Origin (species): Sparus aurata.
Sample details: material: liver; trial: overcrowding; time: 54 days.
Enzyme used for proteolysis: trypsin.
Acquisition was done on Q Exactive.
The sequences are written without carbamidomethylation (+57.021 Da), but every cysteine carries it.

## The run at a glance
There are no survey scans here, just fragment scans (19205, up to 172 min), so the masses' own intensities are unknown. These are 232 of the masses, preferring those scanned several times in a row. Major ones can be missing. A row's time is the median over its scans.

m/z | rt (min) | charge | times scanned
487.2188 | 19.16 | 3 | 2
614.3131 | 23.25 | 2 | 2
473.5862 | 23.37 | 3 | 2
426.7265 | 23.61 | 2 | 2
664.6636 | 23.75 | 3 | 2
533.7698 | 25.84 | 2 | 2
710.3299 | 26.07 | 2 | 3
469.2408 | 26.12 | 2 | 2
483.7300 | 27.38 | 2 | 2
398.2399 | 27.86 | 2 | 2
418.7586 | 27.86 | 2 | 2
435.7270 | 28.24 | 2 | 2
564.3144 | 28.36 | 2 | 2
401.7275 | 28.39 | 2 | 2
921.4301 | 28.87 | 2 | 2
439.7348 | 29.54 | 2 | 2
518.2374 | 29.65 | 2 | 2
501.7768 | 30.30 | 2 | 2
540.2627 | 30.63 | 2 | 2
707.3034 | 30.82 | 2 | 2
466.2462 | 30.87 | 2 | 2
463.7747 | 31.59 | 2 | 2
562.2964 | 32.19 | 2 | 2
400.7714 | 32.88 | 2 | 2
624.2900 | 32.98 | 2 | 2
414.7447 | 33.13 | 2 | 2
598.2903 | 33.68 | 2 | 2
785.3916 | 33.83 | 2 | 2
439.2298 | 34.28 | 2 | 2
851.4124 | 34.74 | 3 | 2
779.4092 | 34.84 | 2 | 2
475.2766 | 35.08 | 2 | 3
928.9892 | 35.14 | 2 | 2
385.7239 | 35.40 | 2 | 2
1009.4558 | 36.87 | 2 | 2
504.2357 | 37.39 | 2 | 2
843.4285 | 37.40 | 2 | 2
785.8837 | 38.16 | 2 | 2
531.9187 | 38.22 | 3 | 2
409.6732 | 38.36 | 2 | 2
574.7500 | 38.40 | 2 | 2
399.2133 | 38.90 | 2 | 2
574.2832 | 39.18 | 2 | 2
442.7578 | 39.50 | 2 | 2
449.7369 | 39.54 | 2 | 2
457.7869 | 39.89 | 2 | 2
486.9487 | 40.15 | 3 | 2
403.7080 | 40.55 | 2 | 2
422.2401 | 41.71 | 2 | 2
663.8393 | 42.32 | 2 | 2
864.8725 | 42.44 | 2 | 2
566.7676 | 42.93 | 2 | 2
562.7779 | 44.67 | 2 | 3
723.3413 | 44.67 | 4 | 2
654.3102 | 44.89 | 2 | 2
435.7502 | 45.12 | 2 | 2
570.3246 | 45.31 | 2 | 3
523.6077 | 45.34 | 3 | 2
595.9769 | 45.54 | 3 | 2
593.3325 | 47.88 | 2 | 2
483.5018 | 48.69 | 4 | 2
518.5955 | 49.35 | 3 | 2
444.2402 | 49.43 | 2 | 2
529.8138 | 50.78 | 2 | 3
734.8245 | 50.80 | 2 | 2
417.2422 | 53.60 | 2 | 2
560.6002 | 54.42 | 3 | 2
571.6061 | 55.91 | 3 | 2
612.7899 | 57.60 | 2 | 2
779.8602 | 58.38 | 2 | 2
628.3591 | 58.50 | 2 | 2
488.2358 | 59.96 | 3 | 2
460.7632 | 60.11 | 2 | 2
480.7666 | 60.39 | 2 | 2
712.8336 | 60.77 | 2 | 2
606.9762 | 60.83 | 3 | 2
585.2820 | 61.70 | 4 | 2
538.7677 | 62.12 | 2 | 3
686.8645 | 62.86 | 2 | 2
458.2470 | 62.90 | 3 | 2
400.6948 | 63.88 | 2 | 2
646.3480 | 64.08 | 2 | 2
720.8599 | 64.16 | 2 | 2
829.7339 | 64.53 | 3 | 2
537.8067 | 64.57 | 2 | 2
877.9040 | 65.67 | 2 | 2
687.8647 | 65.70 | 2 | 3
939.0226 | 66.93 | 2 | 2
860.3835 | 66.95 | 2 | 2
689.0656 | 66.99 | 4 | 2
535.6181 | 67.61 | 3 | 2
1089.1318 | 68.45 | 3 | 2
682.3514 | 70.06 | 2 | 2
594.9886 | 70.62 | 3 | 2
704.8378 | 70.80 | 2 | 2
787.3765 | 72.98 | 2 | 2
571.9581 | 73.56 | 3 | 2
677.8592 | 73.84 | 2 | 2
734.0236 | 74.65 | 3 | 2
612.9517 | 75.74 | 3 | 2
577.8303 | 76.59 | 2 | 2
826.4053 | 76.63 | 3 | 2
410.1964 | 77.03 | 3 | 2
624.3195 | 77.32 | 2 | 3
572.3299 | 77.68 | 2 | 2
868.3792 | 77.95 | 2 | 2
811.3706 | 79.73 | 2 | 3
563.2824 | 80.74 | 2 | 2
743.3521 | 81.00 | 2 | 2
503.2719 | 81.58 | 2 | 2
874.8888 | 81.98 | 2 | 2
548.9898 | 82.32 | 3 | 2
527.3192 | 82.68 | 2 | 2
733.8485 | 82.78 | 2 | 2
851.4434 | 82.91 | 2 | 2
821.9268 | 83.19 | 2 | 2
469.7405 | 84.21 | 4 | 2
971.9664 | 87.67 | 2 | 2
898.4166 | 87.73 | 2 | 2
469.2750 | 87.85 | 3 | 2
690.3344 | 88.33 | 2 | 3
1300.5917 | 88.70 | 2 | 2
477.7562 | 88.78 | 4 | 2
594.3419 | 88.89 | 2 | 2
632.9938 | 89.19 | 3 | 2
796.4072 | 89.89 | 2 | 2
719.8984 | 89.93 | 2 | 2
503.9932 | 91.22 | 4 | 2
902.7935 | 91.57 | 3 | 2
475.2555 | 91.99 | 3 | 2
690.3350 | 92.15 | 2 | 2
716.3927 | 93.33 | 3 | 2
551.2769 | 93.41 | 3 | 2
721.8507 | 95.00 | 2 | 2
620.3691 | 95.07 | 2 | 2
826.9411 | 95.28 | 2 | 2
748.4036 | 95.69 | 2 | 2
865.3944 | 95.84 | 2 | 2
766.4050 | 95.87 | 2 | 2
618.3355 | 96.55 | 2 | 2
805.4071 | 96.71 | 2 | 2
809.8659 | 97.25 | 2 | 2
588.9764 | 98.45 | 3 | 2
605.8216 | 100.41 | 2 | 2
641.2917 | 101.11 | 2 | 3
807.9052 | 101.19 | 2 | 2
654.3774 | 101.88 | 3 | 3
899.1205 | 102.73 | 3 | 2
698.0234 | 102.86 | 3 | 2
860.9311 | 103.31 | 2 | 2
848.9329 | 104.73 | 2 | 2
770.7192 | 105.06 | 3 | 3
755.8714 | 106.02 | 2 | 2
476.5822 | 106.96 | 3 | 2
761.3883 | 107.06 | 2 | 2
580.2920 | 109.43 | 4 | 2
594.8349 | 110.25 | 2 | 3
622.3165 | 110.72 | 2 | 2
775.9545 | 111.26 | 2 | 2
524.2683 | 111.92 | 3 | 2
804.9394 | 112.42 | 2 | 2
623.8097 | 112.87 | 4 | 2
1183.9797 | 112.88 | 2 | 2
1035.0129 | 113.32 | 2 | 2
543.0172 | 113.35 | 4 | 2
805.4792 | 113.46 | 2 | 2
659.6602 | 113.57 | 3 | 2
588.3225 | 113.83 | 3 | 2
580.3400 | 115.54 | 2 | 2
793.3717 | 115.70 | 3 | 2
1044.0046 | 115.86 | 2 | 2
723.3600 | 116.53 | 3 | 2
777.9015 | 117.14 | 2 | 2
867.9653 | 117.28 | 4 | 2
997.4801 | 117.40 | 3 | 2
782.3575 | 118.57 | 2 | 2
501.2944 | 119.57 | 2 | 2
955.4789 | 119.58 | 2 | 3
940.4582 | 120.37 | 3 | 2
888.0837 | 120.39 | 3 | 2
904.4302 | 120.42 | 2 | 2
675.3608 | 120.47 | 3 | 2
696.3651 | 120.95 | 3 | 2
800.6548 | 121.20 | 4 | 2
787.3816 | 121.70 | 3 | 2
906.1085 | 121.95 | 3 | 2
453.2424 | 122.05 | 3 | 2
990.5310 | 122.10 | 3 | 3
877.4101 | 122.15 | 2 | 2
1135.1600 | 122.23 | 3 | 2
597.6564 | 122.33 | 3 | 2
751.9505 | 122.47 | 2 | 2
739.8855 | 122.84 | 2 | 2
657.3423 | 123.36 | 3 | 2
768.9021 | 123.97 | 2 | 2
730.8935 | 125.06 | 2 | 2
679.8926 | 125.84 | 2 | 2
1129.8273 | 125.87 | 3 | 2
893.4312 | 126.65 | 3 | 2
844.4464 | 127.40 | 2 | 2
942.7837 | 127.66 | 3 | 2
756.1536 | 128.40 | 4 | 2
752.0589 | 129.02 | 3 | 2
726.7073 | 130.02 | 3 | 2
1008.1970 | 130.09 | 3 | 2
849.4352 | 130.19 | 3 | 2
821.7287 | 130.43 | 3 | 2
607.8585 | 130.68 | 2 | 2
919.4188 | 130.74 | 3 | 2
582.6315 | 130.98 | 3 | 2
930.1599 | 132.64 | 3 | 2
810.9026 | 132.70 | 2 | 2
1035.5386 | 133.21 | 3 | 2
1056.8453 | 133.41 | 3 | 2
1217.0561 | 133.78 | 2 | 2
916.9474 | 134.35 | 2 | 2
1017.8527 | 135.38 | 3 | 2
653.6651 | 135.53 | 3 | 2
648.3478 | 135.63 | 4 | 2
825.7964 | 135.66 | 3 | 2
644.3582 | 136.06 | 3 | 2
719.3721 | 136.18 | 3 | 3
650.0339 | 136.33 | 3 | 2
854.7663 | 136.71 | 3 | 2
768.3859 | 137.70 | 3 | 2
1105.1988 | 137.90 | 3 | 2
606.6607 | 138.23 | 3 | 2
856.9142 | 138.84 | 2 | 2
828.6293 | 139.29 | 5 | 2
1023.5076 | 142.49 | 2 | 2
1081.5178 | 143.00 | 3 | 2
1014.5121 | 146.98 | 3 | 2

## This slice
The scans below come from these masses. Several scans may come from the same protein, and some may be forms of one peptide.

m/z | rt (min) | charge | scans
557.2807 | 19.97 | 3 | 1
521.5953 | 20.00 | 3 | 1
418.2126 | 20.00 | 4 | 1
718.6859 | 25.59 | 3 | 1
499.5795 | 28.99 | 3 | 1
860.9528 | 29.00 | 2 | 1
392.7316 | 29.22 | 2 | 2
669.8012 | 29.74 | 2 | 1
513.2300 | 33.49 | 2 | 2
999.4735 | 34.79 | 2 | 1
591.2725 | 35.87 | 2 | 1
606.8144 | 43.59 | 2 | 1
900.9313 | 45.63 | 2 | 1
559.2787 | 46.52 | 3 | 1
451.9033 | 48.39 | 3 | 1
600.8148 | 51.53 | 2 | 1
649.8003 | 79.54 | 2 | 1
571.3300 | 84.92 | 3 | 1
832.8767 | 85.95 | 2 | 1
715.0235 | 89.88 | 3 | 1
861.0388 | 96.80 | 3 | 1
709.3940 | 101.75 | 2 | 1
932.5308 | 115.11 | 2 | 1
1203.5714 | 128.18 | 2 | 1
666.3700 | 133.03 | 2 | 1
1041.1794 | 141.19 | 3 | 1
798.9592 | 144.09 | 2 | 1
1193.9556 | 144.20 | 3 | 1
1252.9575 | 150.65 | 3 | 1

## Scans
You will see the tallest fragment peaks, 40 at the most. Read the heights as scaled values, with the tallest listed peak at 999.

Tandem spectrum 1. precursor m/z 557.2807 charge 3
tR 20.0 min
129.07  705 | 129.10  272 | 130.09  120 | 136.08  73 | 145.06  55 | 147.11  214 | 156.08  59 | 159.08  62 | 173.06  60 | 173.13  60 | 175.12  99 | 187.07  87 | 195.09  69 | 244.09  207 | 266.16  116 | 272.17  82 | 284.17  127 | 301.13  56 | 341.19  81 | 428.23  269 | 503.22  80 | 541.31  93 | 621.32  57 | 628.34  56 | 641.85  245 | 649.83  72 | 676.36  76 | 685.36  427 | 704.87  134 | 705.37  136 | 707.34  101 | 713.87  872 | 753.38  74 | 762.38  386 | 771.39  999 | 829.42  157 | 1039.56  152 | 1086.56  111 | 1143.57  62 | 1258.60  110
Top hit: GADGSSRPLGSGSISGHK
Assignment confidence: confident
Could also be: none found
From: TAP binding protein (tapasin), tandem duplicate 1 (tapbp.1, A0A671TGC6)
Peak labels:
* 147.11 = y_1
* 284.17 = y_2
* 341.19 = y_3
* 428.23 = y_4
* 541.31 = y_5
* 628.34 = y_6
* 685.36 = y_7
* 829.42 = y_9
* 1039.56 = y_11
* 641.85 = y_13^2
* 713.87 = y_15^2
* 771.39 = y_16^2
* 129.07 = b_2
* 244.09 = b_3
* 129.10 = y_1-18
* 130.09 = y_1-17
* 266.16 = y_2-18
* 676.36 = y_14-18^2
* 704.87 = y_15-18^2
* 762.38 = y_16-18^2
* 145.06 = internal GS
* 159.08 = internal AD-28
* 173.06 = internal DG
* 187.07 = internal AD
* 195.09 = internal GH
* 705.37 = y_15-18^2 isotope

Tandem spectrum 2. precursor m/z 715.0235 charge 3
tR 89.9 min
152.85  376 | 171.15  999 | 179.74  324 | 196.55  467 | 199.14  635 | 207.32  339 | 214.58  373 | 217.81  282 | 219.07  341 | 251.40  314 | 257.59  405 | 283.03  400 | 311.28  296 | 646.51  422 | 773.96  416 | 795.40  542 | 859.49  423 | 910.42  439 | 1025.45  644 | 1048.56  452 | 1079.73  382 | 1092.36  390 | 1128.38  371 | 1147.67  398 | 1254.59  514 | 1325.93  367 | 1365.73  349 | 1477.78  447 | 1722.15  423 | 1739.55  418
Top hit: VVLGEYDLTKDDSYEQIR
Assignment confidence: probable
Could also be: none found
From: Proproteinase E-like (LOC115591486, A0A671WL09)
Peak labels:
* 795.40 = y_6
* 910.42 = y_7
* 1025.45 = y_8
* 1254.59 = y_10
* 199.14 = b_2
* 171.15 = a_2

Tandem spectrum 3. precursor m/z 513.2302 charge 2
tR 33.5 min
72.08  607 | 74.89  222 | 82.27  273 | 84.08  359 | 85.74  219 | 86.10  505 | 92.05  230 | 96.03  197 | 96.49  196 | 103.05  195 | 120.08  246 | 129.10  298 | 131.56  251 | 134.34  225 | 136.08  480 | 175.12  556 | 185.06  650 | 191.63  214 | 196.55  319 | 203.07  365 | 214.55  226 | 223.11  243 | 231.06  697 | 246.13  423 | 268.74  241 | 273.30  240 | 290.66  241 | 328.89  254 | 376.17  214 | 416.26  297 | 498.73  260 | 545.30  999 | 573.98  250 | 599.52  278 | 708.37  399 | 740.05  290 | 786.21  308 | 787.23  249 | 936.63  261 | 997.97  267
Top hit: DDSYEQIR
Assignment confidence: confident
Could also be: none found
From: Proproteinase E-like (LOC115591486, A0A671WL09)
Peak labels:
* 175.12 = y_1
* 416.26 = y_3
* 545.30 = y_4
* 708.37 = y_5
* 231.06 = b_2
* 203.07 = a_2
* 86.10 = L/I immonium
* 136.08 = Y immonium

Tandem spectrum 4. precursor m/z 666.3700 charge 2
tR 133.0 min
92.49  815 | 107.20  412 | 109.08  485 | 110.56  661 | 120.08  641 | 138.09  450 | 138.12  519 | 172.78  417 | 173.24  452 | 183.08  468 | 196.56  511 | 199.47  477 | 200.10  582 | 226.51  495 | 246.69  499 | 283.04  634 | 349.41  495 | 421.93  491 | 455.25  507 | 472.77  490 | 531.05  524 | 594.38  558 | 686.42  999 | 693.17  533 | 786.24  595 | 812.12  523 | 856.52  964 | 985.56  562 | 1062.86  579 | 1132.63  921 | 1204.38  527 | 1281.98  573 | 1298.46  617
Top hit: AQFEGIVADLIR
Assignment confidence: probable
Could also be: none found
From: Stress-70 protein, mitochondrial (HSPA9, A0A671VRA1)
Peak labels:
* 686.42 = y_6
* 856.52 = y_8
* 985.56 = y_9
* 1132.63 = y_10
* 200.10 = b_2
* 183.08 = b_2-17
* 120.08 = F immonium

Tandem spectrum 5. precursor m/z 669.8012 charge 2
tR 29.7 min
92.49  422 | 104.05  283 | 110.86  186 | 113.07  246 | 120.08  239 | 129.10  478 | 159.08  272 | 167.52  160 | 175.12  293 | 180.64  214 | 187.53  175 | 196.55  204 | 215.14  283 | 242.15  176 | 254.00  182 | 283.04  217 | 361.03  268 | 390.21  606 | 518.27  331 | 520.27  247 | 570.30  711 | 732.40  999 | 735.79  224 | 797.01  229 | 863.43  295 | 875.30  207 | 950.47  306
Top hit: GTDDSMTLQSQR
Assignment confidence: confident
Could also be: none found
From: Histone deacetylase complex subunit SAP18 (SAP18, A0A671U8C4)
Peak labels:
* 175.12 = y_1
* 390.21 = y_3
* 518.27 = y_4
* 732.40 = y_6
* 950.47 = y_8
* 159.08 = b_2
* 215.14 = internal TL
* 242.15 = internal LQ
* 104.05 = M immonium

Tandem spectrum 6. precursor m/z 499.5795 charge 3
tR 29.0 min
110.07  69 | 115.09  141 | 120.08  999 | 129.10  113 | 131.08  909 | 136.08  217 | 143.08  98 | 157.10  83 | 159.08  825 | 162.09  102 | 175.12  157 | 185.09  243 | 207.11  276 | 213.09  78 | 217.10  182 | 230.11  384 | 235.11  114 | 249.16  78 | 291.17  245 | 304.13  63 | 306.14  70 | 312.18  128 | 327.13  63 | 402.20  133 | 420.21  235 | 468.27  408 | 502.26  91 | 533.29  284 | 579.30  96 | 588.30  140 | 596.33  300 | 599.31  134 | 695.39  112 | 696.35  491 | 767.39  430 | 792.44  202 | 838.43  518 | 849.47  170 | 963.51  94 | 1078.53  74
Top hit: FSSPDNGPVQGVHR
Assignment confidence: confident
Could also be: none found
From: Asialoglycoprotein receptor-like 1 (LOC115581781, A0A671X8R6)
Peak labels:
* 175.12 = y_1
* 312.18 = y_2
* 468.27 = y_4
* 596.33 = y_5
* 695.39 = y_6
* 792.44 = y_7
* 849.47 = y_8
* 963.51 = y_9
* 1078.53 = y_10
* 588.30 = y_11^2
* 235.11 = b_2
* 579.30 = y_5-17
* 217.10 = b_2-18
* 304.13 = b_3-18
* 207.11 = a_2
* 327.13 = internal PDN
* 110.07 = H immonium
* 120.08 = F immonium

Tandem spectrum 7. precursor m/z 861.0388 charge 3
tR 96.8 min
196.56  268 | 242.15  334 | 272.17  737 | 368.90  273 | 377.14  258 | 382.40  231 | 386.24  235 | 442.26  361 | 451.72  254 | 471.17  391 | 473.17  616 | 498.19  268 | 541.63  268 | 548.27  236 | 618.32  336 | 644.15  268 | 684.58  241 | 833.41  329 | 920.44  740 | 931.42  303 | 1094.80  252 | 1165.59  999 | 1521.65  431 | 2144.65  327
Top hit: [Acetyl]-MDTTQAQLEPEDEMSSQQEVSR
Assignment confidence: possible
Could also be: none found
From: C-type lectin domain family 4 member M-like (LOC115566268, A0A671U6R0), if the peptide is right
Peak labels:
* 618.32 = y_5
* 833.41 = y_7
* 920.44 = y_8
* 1521.65 = y_13
* 931.42 = b_8
* 451.72 = y_8-18^2
* 473.17 = b_4-18
* 471.17 = internal EPED

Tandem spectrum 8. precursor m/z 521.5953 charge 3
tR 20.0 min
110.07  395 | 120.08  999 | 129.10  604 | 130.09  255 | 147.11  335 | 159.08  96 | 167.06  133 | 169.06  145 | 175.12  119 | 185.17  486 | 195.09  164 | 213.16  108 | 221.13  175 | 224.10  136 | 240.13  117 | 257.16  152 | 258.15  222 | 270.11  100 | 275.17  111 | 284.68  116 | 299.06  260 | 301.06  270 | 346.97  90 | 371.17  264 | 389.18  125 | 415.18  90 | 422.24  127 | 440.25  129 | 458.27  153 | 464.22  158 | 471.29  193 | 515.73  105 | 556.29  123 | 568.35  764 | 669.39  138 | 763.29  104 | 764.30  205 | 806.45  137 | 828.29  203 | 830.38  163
Top hit: EGTFQGHHTPPVQK
Assignment confidence: probable
Could also be: none found
From: Cytochrome c oxidase subunit 3 (COIII, A0A060VD65)
Peak labels:
* 147.11 = y_1
* 275.17 = y_2
* 471.29 = y_4
* 568.35 = y_5
* 284.68 = y_5^2
* 669.39 = y_6
* 806.45 = y_7
* 129.10 = y_1-18
* 130.09 = y_1-17
* 257.16 = y_2-18
* 258.15 = y_2-17
* 556.29 = y_10-17^2
* 169.06 = b_2-18
* 270.11 = b_3-18
* 159.08 = a_2
* 195.09 = internal GH
* 422.24 = internal PPVQ
* 110.07 = H immonium
* 120.08 = F immonium

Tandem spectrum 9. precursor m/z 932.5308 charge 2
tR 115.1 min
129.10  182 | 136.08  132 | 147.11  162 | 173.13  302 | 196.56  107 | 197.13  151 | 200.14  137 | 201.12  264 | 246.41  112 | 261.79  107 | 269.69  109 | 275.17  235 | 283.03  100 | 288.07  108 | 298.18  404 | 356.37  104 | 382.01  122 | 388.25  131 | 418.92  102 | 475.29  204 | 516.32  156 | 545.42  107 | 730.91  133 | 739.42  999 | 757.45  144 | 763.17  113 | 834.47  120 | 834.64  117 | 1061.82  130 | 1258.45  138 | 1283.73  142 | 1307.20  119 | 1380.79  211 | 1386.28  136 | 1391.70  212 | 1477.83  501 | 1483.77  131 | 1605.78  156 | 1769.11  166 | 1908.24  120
Top hit: LTTAPPGGELAVLQAAVQK
Assignment confidence: probable
Could also be: none found
From: Triokinase/FMN cyclase (TKFC, A0A671VJH6)
Peak labels:
* 147.11 = y_1
* 275.17 = y_2
* 516.32 = y_5
* 757.45 = y_7
* 1283.73 = y_13
* 1380.79 = y_14
* 1477.83 = y_15
* 739.42 = y_15^2
* 129.10 = y_1-18
* 730.91 = y_15-17^2
* 197.13 = b_2-18
* 298.18 = b_3-18

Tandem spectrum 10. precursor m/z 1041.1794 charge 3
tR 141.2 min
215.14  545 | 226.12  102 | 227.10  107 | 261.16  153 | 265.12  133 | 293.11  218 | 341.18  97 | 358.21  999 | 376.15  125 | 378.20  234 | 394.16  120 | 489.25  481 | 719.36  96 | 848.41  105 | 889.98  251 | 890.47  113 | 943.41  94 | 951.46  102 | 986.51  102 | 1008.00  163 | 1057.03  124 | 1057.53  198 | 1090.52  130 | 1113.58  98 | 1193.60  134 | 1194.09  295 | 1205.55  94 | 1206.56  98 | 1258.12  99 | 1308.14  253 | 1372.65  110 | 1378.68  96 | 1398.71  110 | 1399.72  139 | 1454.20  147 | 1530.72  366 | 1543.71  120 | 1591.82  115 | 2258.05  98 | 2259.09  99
Top hit: TLYETQCLVLDRVPEVDEIEMVMPNK
Assignment confidence: confident
Could also be: none found
From: Uricase (uox, A0A671YRD6)
Peak labels:
* 261.16 = y_2
* 358.21 = y_3
* 489.25 = y_4
* 719.36 = y_6
* 848.41 = y_7
* 1090.52 = y_9
* 1205.55 = y_10
* 1530.72 = y_13
* 1057.03 = y_18^2
* 1113.58 = y_19^2
* 1193.60 = y_20^2
* 1308.14 = y_22^2
* 1372.65 = y_23^2
* 1454.20 = y_24^2
* 215.14 = b_2
* 378.20 = b_3
* 1591.82 = b_13
* 341.18 = y_3-17
* 1008.00 = b_17-17^2
* 227.10 = internal PE
* 265.12 = internal YE-28
* 293.11 = internal YE
* 376.15 = internal YET-18
* 394.16 = internal YET
* 1057.53 = y_18^2 isotope
* 1194.09 = y_20^2 isotope
* 1206.56 = y_10 isotope

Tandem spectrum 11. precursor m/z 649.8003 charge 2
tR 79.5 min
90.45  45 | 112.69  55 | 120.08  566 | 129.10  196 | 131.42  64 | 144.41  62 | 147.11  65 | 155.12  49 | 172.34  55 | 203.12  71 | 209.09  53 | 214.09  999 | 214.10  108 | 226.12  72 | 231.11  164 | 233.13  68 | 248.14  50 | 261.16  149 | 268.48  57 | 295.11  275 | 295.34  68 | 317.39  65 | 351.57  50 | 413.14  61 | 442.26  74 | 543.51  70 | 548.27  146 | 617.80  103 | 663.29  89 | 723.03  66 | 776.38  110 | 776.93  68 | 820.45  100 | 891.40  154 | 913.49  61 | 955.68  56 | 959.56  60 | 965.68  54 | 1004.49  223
Top hit: FM[Oxidation]LDLDGTENK
Assignment confidence: confident
Could also be: none found
From: Beta-enolase (ENO3, A0A671TWN1)
Peak labels:
* 147.11 = y_1
* 261.16 = y_2
* 548.27 = y_5
* 663.29 = y_6
* 776.38 = y_7
* 891.40 = y_8
* 1004.49 = y_9
* 295.11 = b_2
* 129.10 = y_1-18
* 231.11 = b_2-64
* 617.80 = prec-64^2
* 120.08 = F immonium

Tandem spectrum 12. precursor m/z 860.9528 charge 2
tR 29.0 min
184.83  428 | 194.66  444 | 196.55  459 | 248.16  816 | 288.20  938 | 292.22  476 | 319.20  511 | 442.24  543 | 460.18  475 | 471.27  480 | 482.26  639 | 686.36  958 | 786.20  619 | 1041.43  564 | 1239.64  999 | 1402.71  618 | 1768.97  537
Top hit: RQSVTNPQNTLYATK
Assignment confidence: probable
Could also be: none found
From: Stress-70 protein, mitochondrial (HSPA9, A0A671VRA1)
Peak labels:
* 248.16 = y_2
* 319.20 = y_3
* 482.26 = y_4
* 471.27 = b_4
* 686.36 = b_6
* 1239.64 = b_11
* 1402.71 = b_12

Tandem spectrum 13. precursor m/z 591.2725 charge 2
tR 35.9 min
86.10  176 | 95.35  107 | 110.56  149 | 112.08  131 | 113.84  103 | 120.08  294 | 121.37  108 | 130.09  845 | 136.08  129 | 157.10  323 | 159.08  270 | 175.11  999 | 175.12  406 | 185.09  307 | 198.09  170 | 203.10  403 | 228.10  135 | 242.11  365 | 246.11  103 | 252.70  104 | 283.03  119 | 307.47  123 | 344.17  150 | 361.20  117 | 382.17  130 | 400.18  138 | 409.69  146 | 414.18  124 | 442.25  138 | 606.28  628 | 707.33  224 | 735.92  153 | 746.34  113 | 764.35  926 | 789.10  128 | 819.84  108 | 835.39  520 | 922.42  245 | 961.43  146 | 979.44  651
Top hit: TTGSAGTGGMWR
Assignment confidence: confident
Could also be: none found
From: SEC61 translocon subunit beta (SEC61B, A0A671UFS7)
Peak labels:
* 175.12 = y_1
* 361.20 = y_2
* 606.28 = y_5
* 707.33 = y_6
* 764.35 = y_7
* 835.39 = y_8
* 922.42 = y_9
* 979.44 = y_10
* 203.10 = b_2
* 344.17 = y_2-17
* 746.34 = y_7-18
* 961.43 = y_10-18
* 185.09 = b_2-18
* 242.11 = b_3-18
* 400.18 = b_5-18
* 175.11 = a_2
* 159.08 = internal TG
* 228.10 = internal TGS-18
* 246.11 = internal TGS

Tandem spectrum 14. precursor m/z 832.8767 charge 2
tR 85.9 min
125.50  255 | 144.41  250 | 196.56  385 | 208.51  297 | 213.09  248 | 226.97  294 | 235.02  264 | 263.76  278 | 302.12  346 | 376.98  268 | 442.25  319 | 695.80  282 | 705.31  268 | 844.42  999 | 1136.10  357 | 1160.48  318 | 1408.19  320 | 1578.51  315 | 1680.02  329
Top hit: no peptide assigned

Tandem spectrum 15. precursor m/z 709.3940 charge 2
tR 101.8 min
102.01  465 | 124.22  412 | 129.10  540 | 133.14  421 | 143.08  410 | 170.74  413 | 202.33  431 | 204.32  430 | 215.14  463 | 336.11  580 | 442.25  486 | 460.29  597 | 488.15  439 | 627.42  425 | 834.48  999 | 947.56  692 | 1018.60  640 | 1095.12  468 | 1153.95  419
Top hit: AAEQAIFQVVVSR
Assignment confidence: probable
Could also be: none found
From: Sidoreflexin (SFXN1, A0A671U582)
Peak labels:
* 460.29 = y_4
* 834.48 = y_7
* 947.56 = y_8
* 1018.60 = y_9
* 143.08 = b_2

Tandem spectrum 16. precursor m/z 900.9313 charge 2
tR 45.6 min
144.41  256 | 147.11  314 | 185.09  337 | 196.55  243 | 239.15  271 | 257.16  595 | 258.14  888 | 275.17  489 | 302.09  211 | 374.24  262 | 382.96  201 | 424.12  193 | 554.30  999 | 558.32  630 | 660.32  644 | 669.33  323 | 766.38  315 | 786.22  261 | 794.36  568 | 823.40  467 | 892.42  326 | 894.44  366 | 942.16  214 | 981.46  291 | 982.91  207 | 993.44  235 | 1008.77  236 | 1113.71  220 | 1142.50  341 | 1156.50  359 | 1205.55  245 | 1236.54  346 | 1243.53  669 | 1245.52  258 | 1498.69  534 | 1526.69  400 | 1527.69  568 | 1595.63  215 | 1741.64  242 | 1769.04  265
Top hit: FAGPYDRGEYSPSVQK
Assignment confidence: probable
Could also be: none found
From: Uricase (uox, A0A671YRD6)
Peak labels:
* 147.11 = y_1
* 275.17 = y_2
* 374.24 = y_3
* 558.32 = y_5
* 993.44 = b_9
* 1156.50 = b_10
* 1243.53 = b_11
* 1526.69 = b_14
* 257.16 = y_2-18
* 258.14 = y_2-17
* 1498.69 = a_14
* 892.42 = prec-17^2
* 1527.69 = b_14 isotope

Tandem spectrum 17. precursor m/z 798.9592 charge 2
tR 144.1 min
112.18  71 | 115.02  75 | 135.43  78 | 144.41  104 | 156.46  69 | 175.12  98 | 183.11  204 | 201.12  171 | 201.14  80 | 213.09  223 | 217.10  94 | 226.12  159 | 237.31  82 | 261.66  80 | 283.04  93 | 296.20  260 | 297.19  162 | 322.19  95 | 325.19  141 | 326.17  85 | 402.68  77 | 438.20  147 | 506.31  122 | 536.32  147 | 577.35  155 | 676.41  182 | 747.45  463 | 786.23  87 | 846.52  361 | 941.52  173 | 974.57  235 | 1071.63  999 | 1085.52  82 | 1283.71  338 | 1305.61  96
Top hit: VTLPDPGAVAVAAIFR
Assignment confidence: confident
Could also be: none found
From: Triokinase/FMN cyclase (TKFC, A0A671VJH6)
Peak labels:
* 175.12 = y_1
* 322.19 = y_2
* 506.31 = y_4
* 577.35 = y_5
* 676.41 = y_6
* 747.45 = y_7
* 846.52 = y_8
* 974.57 = y_10
* 1071.63 = y_11
* 536.32 = y_11^2
* 1283.71 = y_13
* 201.12 = b_2
* 183.11 = b_2-18
* 296.20 = b_3-18
* 213.09 = internal PD
* 226.12 = internal PGA
* 325.19 = internal PGAV
* 326.17 = internal LPD
* 438.20 = internal PDPGA

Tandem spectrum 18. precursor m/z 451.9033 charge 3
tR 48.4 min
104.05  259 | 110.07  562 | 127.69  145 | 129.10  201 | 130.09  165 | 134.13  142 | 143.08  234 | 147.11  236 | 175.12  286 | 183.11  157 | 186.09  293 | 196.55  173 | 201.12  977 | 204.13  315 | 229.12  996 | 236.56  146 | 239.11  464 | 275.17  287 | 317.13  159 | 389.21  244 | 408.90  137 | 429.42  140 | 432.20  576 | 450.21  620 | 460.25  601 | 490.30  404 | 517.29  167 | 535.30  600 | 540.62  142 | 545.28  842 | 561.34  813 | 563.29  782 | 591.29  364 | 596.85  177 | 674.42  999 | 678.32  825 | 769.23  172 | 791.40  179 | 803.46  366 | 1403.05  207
Top hit: HTGPGILSMANAGK
Assignment confidence: confident
Could also be: none found
From: Peptidyl-prolyl cis-trans isomerase (LOC115592637, A0A671YP63)
Peak labels:
* 147.11 = y_1
* 204.13 = y_2
* 275.17 = y_3
* 389.21 = y_4
* 460.25 = y_5
* 591.29 = y_6
* 678.32 = y_7
* 791.40 = y_8
* 239.11 = b_2
* 450.21 = b_5
* 563.29 = b_6
* 129.10 = y_1-18
* 130.09 = y_1-17
* 432.20 = b_5-18
* 545.28 = b_6-18
* 535.30 = a_6
* 183.11 = internal LS-18
* 186.09 = internal AN
* 201.12 = internal LS
* 317.13 = internal MAN
* 104.05 = M immonium
* 110.07 = H immonium

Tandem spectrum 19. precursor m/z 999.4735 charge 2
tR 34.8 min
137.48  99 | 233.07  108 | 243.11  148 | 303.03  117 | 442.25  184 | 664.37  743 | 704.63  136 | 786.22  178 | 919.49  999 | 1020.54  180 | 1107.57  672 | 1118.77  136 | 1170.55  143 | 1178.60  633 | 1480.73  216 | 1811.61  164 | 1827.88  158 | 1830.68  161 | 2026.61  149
Top hit: STQNSGSSAASTPSAPVTGYK
Assignment confidence: probable
Could also be: none found
From: LIM domain containing preferred translocation partner in lipoma (LPP, A0A671UUK3)
Peak labels:
* 664.37 = y_6
* 919.49 = y_9
* 1020.54 = y_10
* 1107.57 = y_11
* 1178.60 = y_12
* 1480.73 = y_16
* 243.11 = internal QN

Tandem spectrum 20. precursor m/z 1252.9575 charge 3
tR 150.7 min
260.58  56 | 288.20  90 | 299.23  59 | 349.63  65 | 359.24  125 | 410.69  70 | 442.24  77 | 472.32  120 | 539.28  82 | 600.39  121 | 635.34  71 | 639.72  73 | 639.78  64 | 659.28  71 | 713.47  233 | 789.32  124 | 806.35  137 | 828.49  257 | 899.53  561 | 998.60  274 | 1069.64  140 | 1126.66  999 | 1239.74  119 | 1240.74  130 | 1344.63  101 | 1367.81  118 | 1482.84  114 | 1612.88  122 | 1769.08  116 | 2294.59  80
Top hit: WATANDFPVENVINDGSTTLEDQLGAVADLQLAIR
Assignment confidence: probable
Could also be: none found
From: Glucuronokinase with putative uridyl pyrophosphorylase (gkup, A0A671UCS4)
Peak labels:
* 288.20 = y_2
* 359.24 = y_3
* 472.32 = y_4
* 600.39 = y_5
* 713.47 = y_6
* 828.49 = y_7
* 899.53 = y_8
* 998.60 = y_9
* 1069.64 = y_10
* 1126.66 = y_11
* 1239.74 = y_12
* 1367.81 = y_13
* 1482.84 = y_14
* 659.28 = b_6
* 806.35 = b_7
* 1344.63 = b_12
* 789.32 = b_7-17
* 539.28 = internal PVENV
* 1240.74 = y_12 isotope

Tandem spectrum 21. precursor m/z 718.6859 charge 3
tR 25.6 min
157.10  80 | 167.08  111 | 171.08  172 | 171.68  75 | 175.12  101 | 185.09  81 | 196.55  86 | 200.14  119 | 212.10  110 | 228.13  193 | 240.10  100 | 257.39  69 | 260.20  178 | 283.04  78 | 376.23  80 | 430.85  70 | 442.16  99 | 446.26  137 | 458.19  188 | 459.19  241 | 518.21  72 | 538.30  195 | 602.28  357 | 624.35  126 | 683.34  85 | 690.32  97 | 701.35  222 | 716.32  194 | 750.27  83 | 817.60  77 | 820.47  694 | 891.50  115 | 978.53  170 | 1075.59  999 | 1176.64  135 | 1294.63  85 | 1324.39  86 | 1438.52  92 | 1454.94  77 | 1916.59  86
Relative to scan 19, the neutral mass is about 156.10 Da heavier. Shifted by that mass: scan 19's y_6 to 820.47 (y_7 here), y_9 to 1075.59 (y_10 here), y_10 to 1176.64 (y_11 here).
Top hit: STQNSGSSAASTPSAPVTGYKR
Assignment confidence: probable
Could also be: none found
From: LIM domain containing preferred translocation partner in lipoma (LPP, A0A671UUK3)
Peak labels:
* 175.12 = y_1
* 624.35 = y_5
* 820.47 = y_7
* 891.50 = y_8
* 446.26 = y_8^2
* 978.53 = y_9
* 1075.59 = y_10
* 538.30 = y_10^2
* 1176.64 = y_11
* 171.08 = b_2-18
* 157.10 = internal PS-28
* 167.08 = internal PS-18
* 185.09 = internal PS

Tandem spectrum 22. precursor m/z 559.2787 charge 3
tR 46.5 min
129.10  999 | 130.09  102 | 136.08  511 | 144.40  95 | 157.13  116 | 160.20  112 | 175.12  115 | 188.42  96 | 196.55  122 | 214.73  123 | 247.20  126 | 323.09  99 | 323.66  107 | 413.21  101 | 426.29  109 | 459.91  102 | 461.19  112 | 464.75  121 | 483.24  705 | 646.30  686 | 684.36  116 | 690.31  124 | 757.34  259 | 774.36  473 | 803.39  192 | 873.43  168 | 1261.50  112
Top hit: IKLDSDMVQYGGHGR
Assignment confidence: probable
Could also be: none found
From: 1,4-alpha-glucan branching enzyme (GBE1, A0A671V463)
Peak labels:
* 175.12 = y_1
* 483.24 = y_5
* 646.30 = y_6
* 323.66 = y_6^2
* 774.36 = y_7
* 873.43 = y_8
* 803.39 = b_7
* 757.34 = y_7-17
* 136.08 = Y immonium

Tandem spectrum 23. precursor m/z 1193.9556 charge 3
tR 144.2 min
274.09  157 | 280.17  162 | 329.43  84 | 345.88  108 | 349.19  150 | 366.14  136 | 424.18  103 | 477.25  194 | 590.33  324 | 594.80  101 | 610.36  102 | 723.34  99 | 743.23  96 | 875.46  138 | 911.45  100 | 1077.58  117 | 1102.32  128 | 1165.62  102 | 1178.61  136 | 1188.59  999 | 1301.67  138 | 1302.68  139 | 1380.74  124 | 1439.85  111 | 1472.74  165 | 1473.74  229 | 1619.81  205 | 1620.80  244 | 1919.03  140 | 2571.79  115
Top hit: LTPNPDKPMIALSIGDPTVFGNLPTDDAVLQAMK
Assignment confidence: probable
Could also be: none found
From: Tyrosine aminotransferase (TAT, A0A671UT67)
Peak labels:
* 349.19 = y_3
* 477.25 = y_4
* 590.33 = y_5
* 875.46 = y_8
* 1188.59 = y_11
* 594.80 = y_11^2
* 1301.67 = y_12
* 1472.74 = y_14
* 1619.81 = y_15
* 1178.61 = b_11
* 424.18 = internal PNPD
* 1302.68 = y_12 isotope
* 1473.74 = y_14 isotope
* 1620.80 = y_15 isotope

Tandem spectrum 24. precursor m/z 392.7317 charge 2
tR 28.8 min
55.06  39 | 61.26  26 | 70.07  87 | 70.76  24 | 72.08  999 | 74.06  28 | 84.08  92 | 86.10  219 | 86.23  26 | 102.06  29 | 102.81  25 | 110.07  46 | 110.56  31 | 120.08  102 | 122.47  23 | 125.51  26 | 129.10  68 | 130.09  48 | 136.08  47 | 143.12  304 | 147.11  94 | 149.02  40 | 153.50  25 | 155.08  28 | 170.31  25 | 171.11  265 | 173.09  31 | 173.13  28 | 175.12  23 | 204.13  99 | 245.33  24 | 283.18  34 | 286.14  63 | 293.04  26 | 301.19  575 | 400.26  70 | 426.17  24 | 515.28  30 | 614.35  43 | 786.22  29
Top hit: VAVDVPGK
Assignment confidence: confident
Could also be: none found
From: 1,4-alpha-glucan branching enzyme (GBE1, A0A671V463)
Peak labels:
* 147.11 = y_1
* 204.13 = y_2
* 301.19 = y_3
* 400.26 = y_4
* 515.28 = y_5
* 614.35 = y_6
* 171.11 = b_2
* 129.10 = y_1-18
* 130.09 = y_1-17
* 283.18 = y_3-18
* 143.12 = a_2
* 155.08 = internal PG
* 286.14 = internal AVD
* 70.07 = P immonium
* 72.08 = V immonium
* 84.08 = K-17 immonium

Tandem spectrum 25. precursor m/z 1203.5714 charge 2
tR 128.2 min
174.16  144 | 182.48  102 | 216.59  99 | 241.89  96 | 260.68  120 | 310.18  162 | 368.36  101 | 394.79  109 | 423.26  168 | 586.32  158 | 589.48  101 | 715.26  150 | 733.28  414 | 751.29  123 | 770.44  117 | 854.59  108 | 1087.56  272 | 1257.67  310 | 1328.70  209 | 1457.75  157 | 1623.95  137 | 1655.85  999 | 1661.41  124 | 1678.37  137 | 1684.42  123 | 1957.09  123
Top hit: GFGDSTGEPTEAGLTTDALYLYK
Assignment confidence: probable
Could also be: none found
From: Monoacylglycerol lipase ABHD12b (ABHD12b, A0A023I9E1)
Peak labels:
* 310.18 = y_2
* 423.26 = y_3
* 586.32 = y_4
* 770.44 = y_6
* 1087.56 = y_9
* 1257.67 = y_11
* 1328.70 = y_12
* 1457.75 = y_13
* 1655.85 = y_15
* 751.29 = b_8
* 733.28 = b_8-18

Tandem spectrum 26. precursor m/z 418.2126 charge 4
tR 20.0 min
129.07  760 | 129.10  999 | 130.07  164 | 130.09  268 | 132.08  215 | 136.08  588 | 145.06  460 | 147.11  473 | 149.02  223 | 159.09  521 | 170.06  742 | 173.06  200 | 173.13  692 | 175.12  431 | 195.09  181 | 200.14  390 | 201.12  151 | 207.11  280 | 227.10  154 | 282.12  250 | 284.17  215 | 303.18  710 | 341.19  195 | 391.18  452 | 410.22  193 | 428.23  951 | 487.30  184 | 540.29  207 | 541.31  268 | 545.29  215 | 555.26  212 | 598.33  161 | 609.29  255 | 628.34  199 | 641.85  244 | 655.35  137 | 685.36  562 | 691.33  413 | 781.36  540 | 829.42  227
The same neutral mass as scan 1, in a different charge state and at about the same time. The peaks in common include that scan's y_2, y_3, y_4, y_5, y_6, y_7, y_9 and y_13^2.
Top hit: GADGSSRPLGSGSISGHK
Assignment confidence: confident
Could also be: none found
From: TAP binding protein (tapasin), tandem duplicate 1 (tapbp.1, A0A671TGC6)
Peak labels:
* 147.11 = y_1
* 284.17 = y_2
* 341.19 = y_3
* 428.23 = y_4
* 541.31 = y_5
* 628.34 = y_6
* 685.36 = y_7
* 829.42 = y_9
* 598.33 = y_12^2
* 641.85 = y_13^2
* 129.07 = b_2
* 129.10 = y_1-18
* 130.09 = y_1-17
* 410.22 = y_4-18
* 282.12 = internal SGH

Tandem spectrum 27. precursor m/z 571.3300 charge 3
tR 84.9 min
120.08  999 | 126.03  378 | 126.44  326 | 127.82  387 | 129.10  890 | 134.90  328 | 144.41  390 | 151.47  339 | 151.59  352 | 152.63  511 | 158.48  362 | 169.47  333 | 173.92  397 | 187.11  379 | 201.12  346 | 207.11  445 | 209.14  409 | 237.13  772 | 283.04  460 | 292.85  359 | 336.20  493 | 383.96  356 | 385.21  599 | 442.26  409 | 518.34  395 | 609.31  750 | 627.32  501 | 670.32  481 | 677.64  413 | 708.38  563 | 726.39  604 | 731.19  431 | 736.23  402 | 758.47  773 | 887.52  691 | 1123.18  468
Top hit: HVVFGSVVEGLDVVKK
Assignment confidence: probable
Could also be: none found
From: Peptidyl-prolyl cis-trans isomerase (LOC115592637, A0A671YP63)
Peak labels:
* 758.47 = y_7
* 887.52 = y_8
* 237.13 = b_2
* 336.20 = b_3
* 627.32 = b_6
* 726.39 = b_7
* 129.10 = y_1-18
* 609.31 = b_6-18
* 708.38 = b_7-18
* 209.14 = a_2
* 385.21 = internal VVEG
* 442.26 = internal DVVK
* 120.08 = F immonium

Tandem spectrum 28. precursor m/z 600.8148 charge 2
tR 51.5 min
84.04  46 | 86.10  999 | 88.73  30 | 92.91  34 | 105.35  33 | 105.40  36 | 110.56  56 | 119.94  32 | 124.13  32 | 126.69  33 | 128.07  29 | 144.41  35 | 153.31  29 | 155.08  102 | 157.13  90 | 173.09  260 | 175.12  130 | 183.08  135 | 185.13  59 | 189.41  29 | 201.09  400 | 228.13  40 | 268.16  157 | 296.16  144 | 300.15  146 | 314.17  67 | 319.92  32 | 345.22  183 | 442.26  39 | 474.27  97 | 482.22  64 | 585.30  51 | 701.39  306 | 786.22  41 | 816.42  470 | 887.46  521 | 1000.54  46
Top hit: EAIADVQEGIR
Assignment confidence: confident
Could also be: none found
From: Adenylate kinase 2, mitochondrial (AK2, A0A671XBJ9)
Peak labels:
* 175.12 = y_1
* 345.22 = y_3
* 474.27 = y_4
* 701.39 = y_6
* 816.42 = y_7
* 887.46 = y_8
* 1000.54 = y_9
* 201.09 = b_2
* 314.17 = b_3
* 585.30 = y_5-17
* 183.08 = b_2-18
* 296.16 = b_3-18
* 482.22 = b_5-18
* 173.09 = a_2
* 157.13 = internal AI-28
* 185.13 = internal AI
* 228.13 = internal VQ
* 300.15 = internal IAD
* 84.04 = E-18 immonium
* 86.10 = L/I immonium

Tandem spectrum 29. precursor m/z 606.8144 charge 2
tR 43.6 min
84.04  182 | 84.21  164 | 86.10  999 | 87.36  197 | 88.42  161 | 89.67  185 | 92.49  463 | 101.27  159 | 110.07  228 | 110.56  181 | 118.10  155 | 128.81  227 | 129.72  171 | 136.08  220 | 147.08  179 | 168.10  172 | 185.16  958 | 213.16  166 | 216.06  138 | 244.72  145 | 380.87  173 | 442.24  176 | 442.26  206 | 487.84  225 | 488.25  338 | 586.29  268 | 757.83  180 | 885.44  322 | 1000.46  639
Top hit: VIDGLERPGEQ
Assignment confidence: probable
Could also be: none found
From: Bri3 binding protein (BRI3BP, A0A671VH25)
Peak labels:
* 147.08 = y_1
* 586.29 = y_5
* 885.44 = y_8
* 1000.46 = y_9
* 213.16 = b_2
* 185.16 = a_2
* 84.04 = E-18 immonium
* 86.10 = L/I immonium

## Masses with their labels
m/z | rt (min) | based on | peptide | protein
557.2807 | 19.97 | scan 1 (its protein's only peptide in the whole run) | GADGSSRPLGSGSISGHK | tapbp.1 (rests on one peptide)
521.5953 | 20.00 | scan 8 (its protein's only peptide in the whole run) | EGTFQGHHTPPVQK | COIII (rests on one peptide)
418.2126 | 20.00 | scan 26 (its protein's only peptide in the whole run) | GADGSSRPLGSGSISGHK | tapbp.1 (rests on one peptide)
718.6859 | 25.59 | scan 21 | STQNSGSSAASTPSAPVTGYKR | LPP
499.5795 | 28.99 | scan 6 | FSSPDNGPVQGVHR | Asialoglycoprotein receptor-like 1 (A0A671X8R6)
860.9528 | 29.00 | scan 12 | RQSVTNPQNTLYATK | HSPA9
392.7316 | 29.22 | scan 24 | VAVDVPGK | GBE1
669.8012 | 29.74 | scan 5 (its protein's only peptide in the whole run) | GTDDSMTLQSQR | SAP18 (rests on one peptide)
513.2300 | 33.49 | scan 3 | DDSYEQIR | Proproteinase E-like (A0A671WL09)
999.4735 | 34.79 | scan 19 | STQNSGSSAASTPSAPVTGYK | LPP
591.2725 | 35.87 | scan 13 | TTGSAGTGGMWR | SEC61B
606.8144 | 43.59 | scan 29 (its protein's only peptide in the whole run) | VIDGLERPGEQ | BRI3BP (rests on one peptide)
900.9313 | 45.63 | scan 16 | FAGPYDRGEYSPSVQK | uox
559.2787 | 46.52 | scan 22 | IKLDSDMVQYGGHGR | GBE1
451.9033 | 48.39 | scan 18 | HTGPGILSMANAGK | Peptidyl-prolyl cis-trans isomerase (A0A671YP63)
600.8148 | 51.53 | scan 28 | EAIADVQEGIR | AK2
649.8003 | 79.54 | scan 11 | FM[Oxidation]LDLDGTENK | ENO3
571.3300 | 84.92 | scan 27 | HVVFGSVVEGLDVVKK | Peptidyl-prolyl cis-trans isomerase (A0A671YP63)
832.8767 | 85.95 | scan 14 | unknown | -
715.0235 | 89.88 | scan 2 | VVLGEYDLTKDDSYEQIR | Proproteinase E-like (A0A671WL09)
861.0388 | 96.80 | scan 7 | [Acetyl]-MDTTQAQLEPEDEMSSQQEVSR (uncertain) | C-type lectin domain family 4 member M-like (A0A671U6R0), if the peptide is right
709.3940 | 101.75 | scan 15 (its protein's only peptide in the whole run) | AAEQAIFQVVVSR | SFXN1 (rests on one peptide)
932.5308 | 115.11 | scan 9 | LTTAPPGGELAVLQAAVQK | TKFC
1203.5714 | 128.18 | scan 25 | GFGDSTGEPTEAGLTTDALYLYK | ABHD12b
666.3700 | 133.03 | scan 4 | AQFEGIVADLIR | HSPA9
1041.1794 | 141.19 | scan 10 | TLYETQCLVLDRVPEVDEIEMVMPNK | uox
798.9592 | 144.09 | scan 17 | VTLPDPGAVAVAAIFR | TKFC
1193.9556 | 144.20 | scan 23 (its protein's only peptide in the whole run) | LTPNPDKPMIALSIGDPTVFGNLPTDDAVLQAMK | TAT (rests on one peptide)
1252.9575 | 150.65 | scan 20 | WATANDFPVENVINDGSTTLEDQLGAVADLQLAIR | gkup

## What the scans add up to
- Scans 2 and 3: 2 peptides of Proproteinase E-like (LOC115591486, A0A671WL09). These scans cover residues 82-99 of its 267 residues.
- Scans 4 and 12: 2 peptides of Stress-70 protein, mitochondrial (HSPA9, A0A671VRA1). These scans cover residues 104-118 and 346-357 of its 681 residues.
- Scans 9 and 17: 2 peptides of Triokinase/FMN cyclase (TKFC, A0A671VJH6). These scans cover residues 514-532 and 558-573 of its 583 residues.
- Scans 10 and 16: 2 peptides of Uricase (uox, A0A671YRD6). These scans cover residues 217-258 of its 299 residues.
- Scans 18 and 27: 2 peptides of Peptidyl-prolyl cis-trans isomerase (LOC115592637, A0A671YP63). These scans cover residues 32-45 and 66-81 of its 104 residues.
- Scans 19 and 21: 2 peptides of LIM domain containing preferred translocation partner in lipoma (LPP, A0A671UUK3). These scans cover residues 138-159 of its 568 residues.
- Scans 22 and 24: 2 peptides of 1,4-alpha-glucan branching enzyme (GBE1, A0A671V463). These scans cover residues 623-630 and 633-647 of its 689 residues.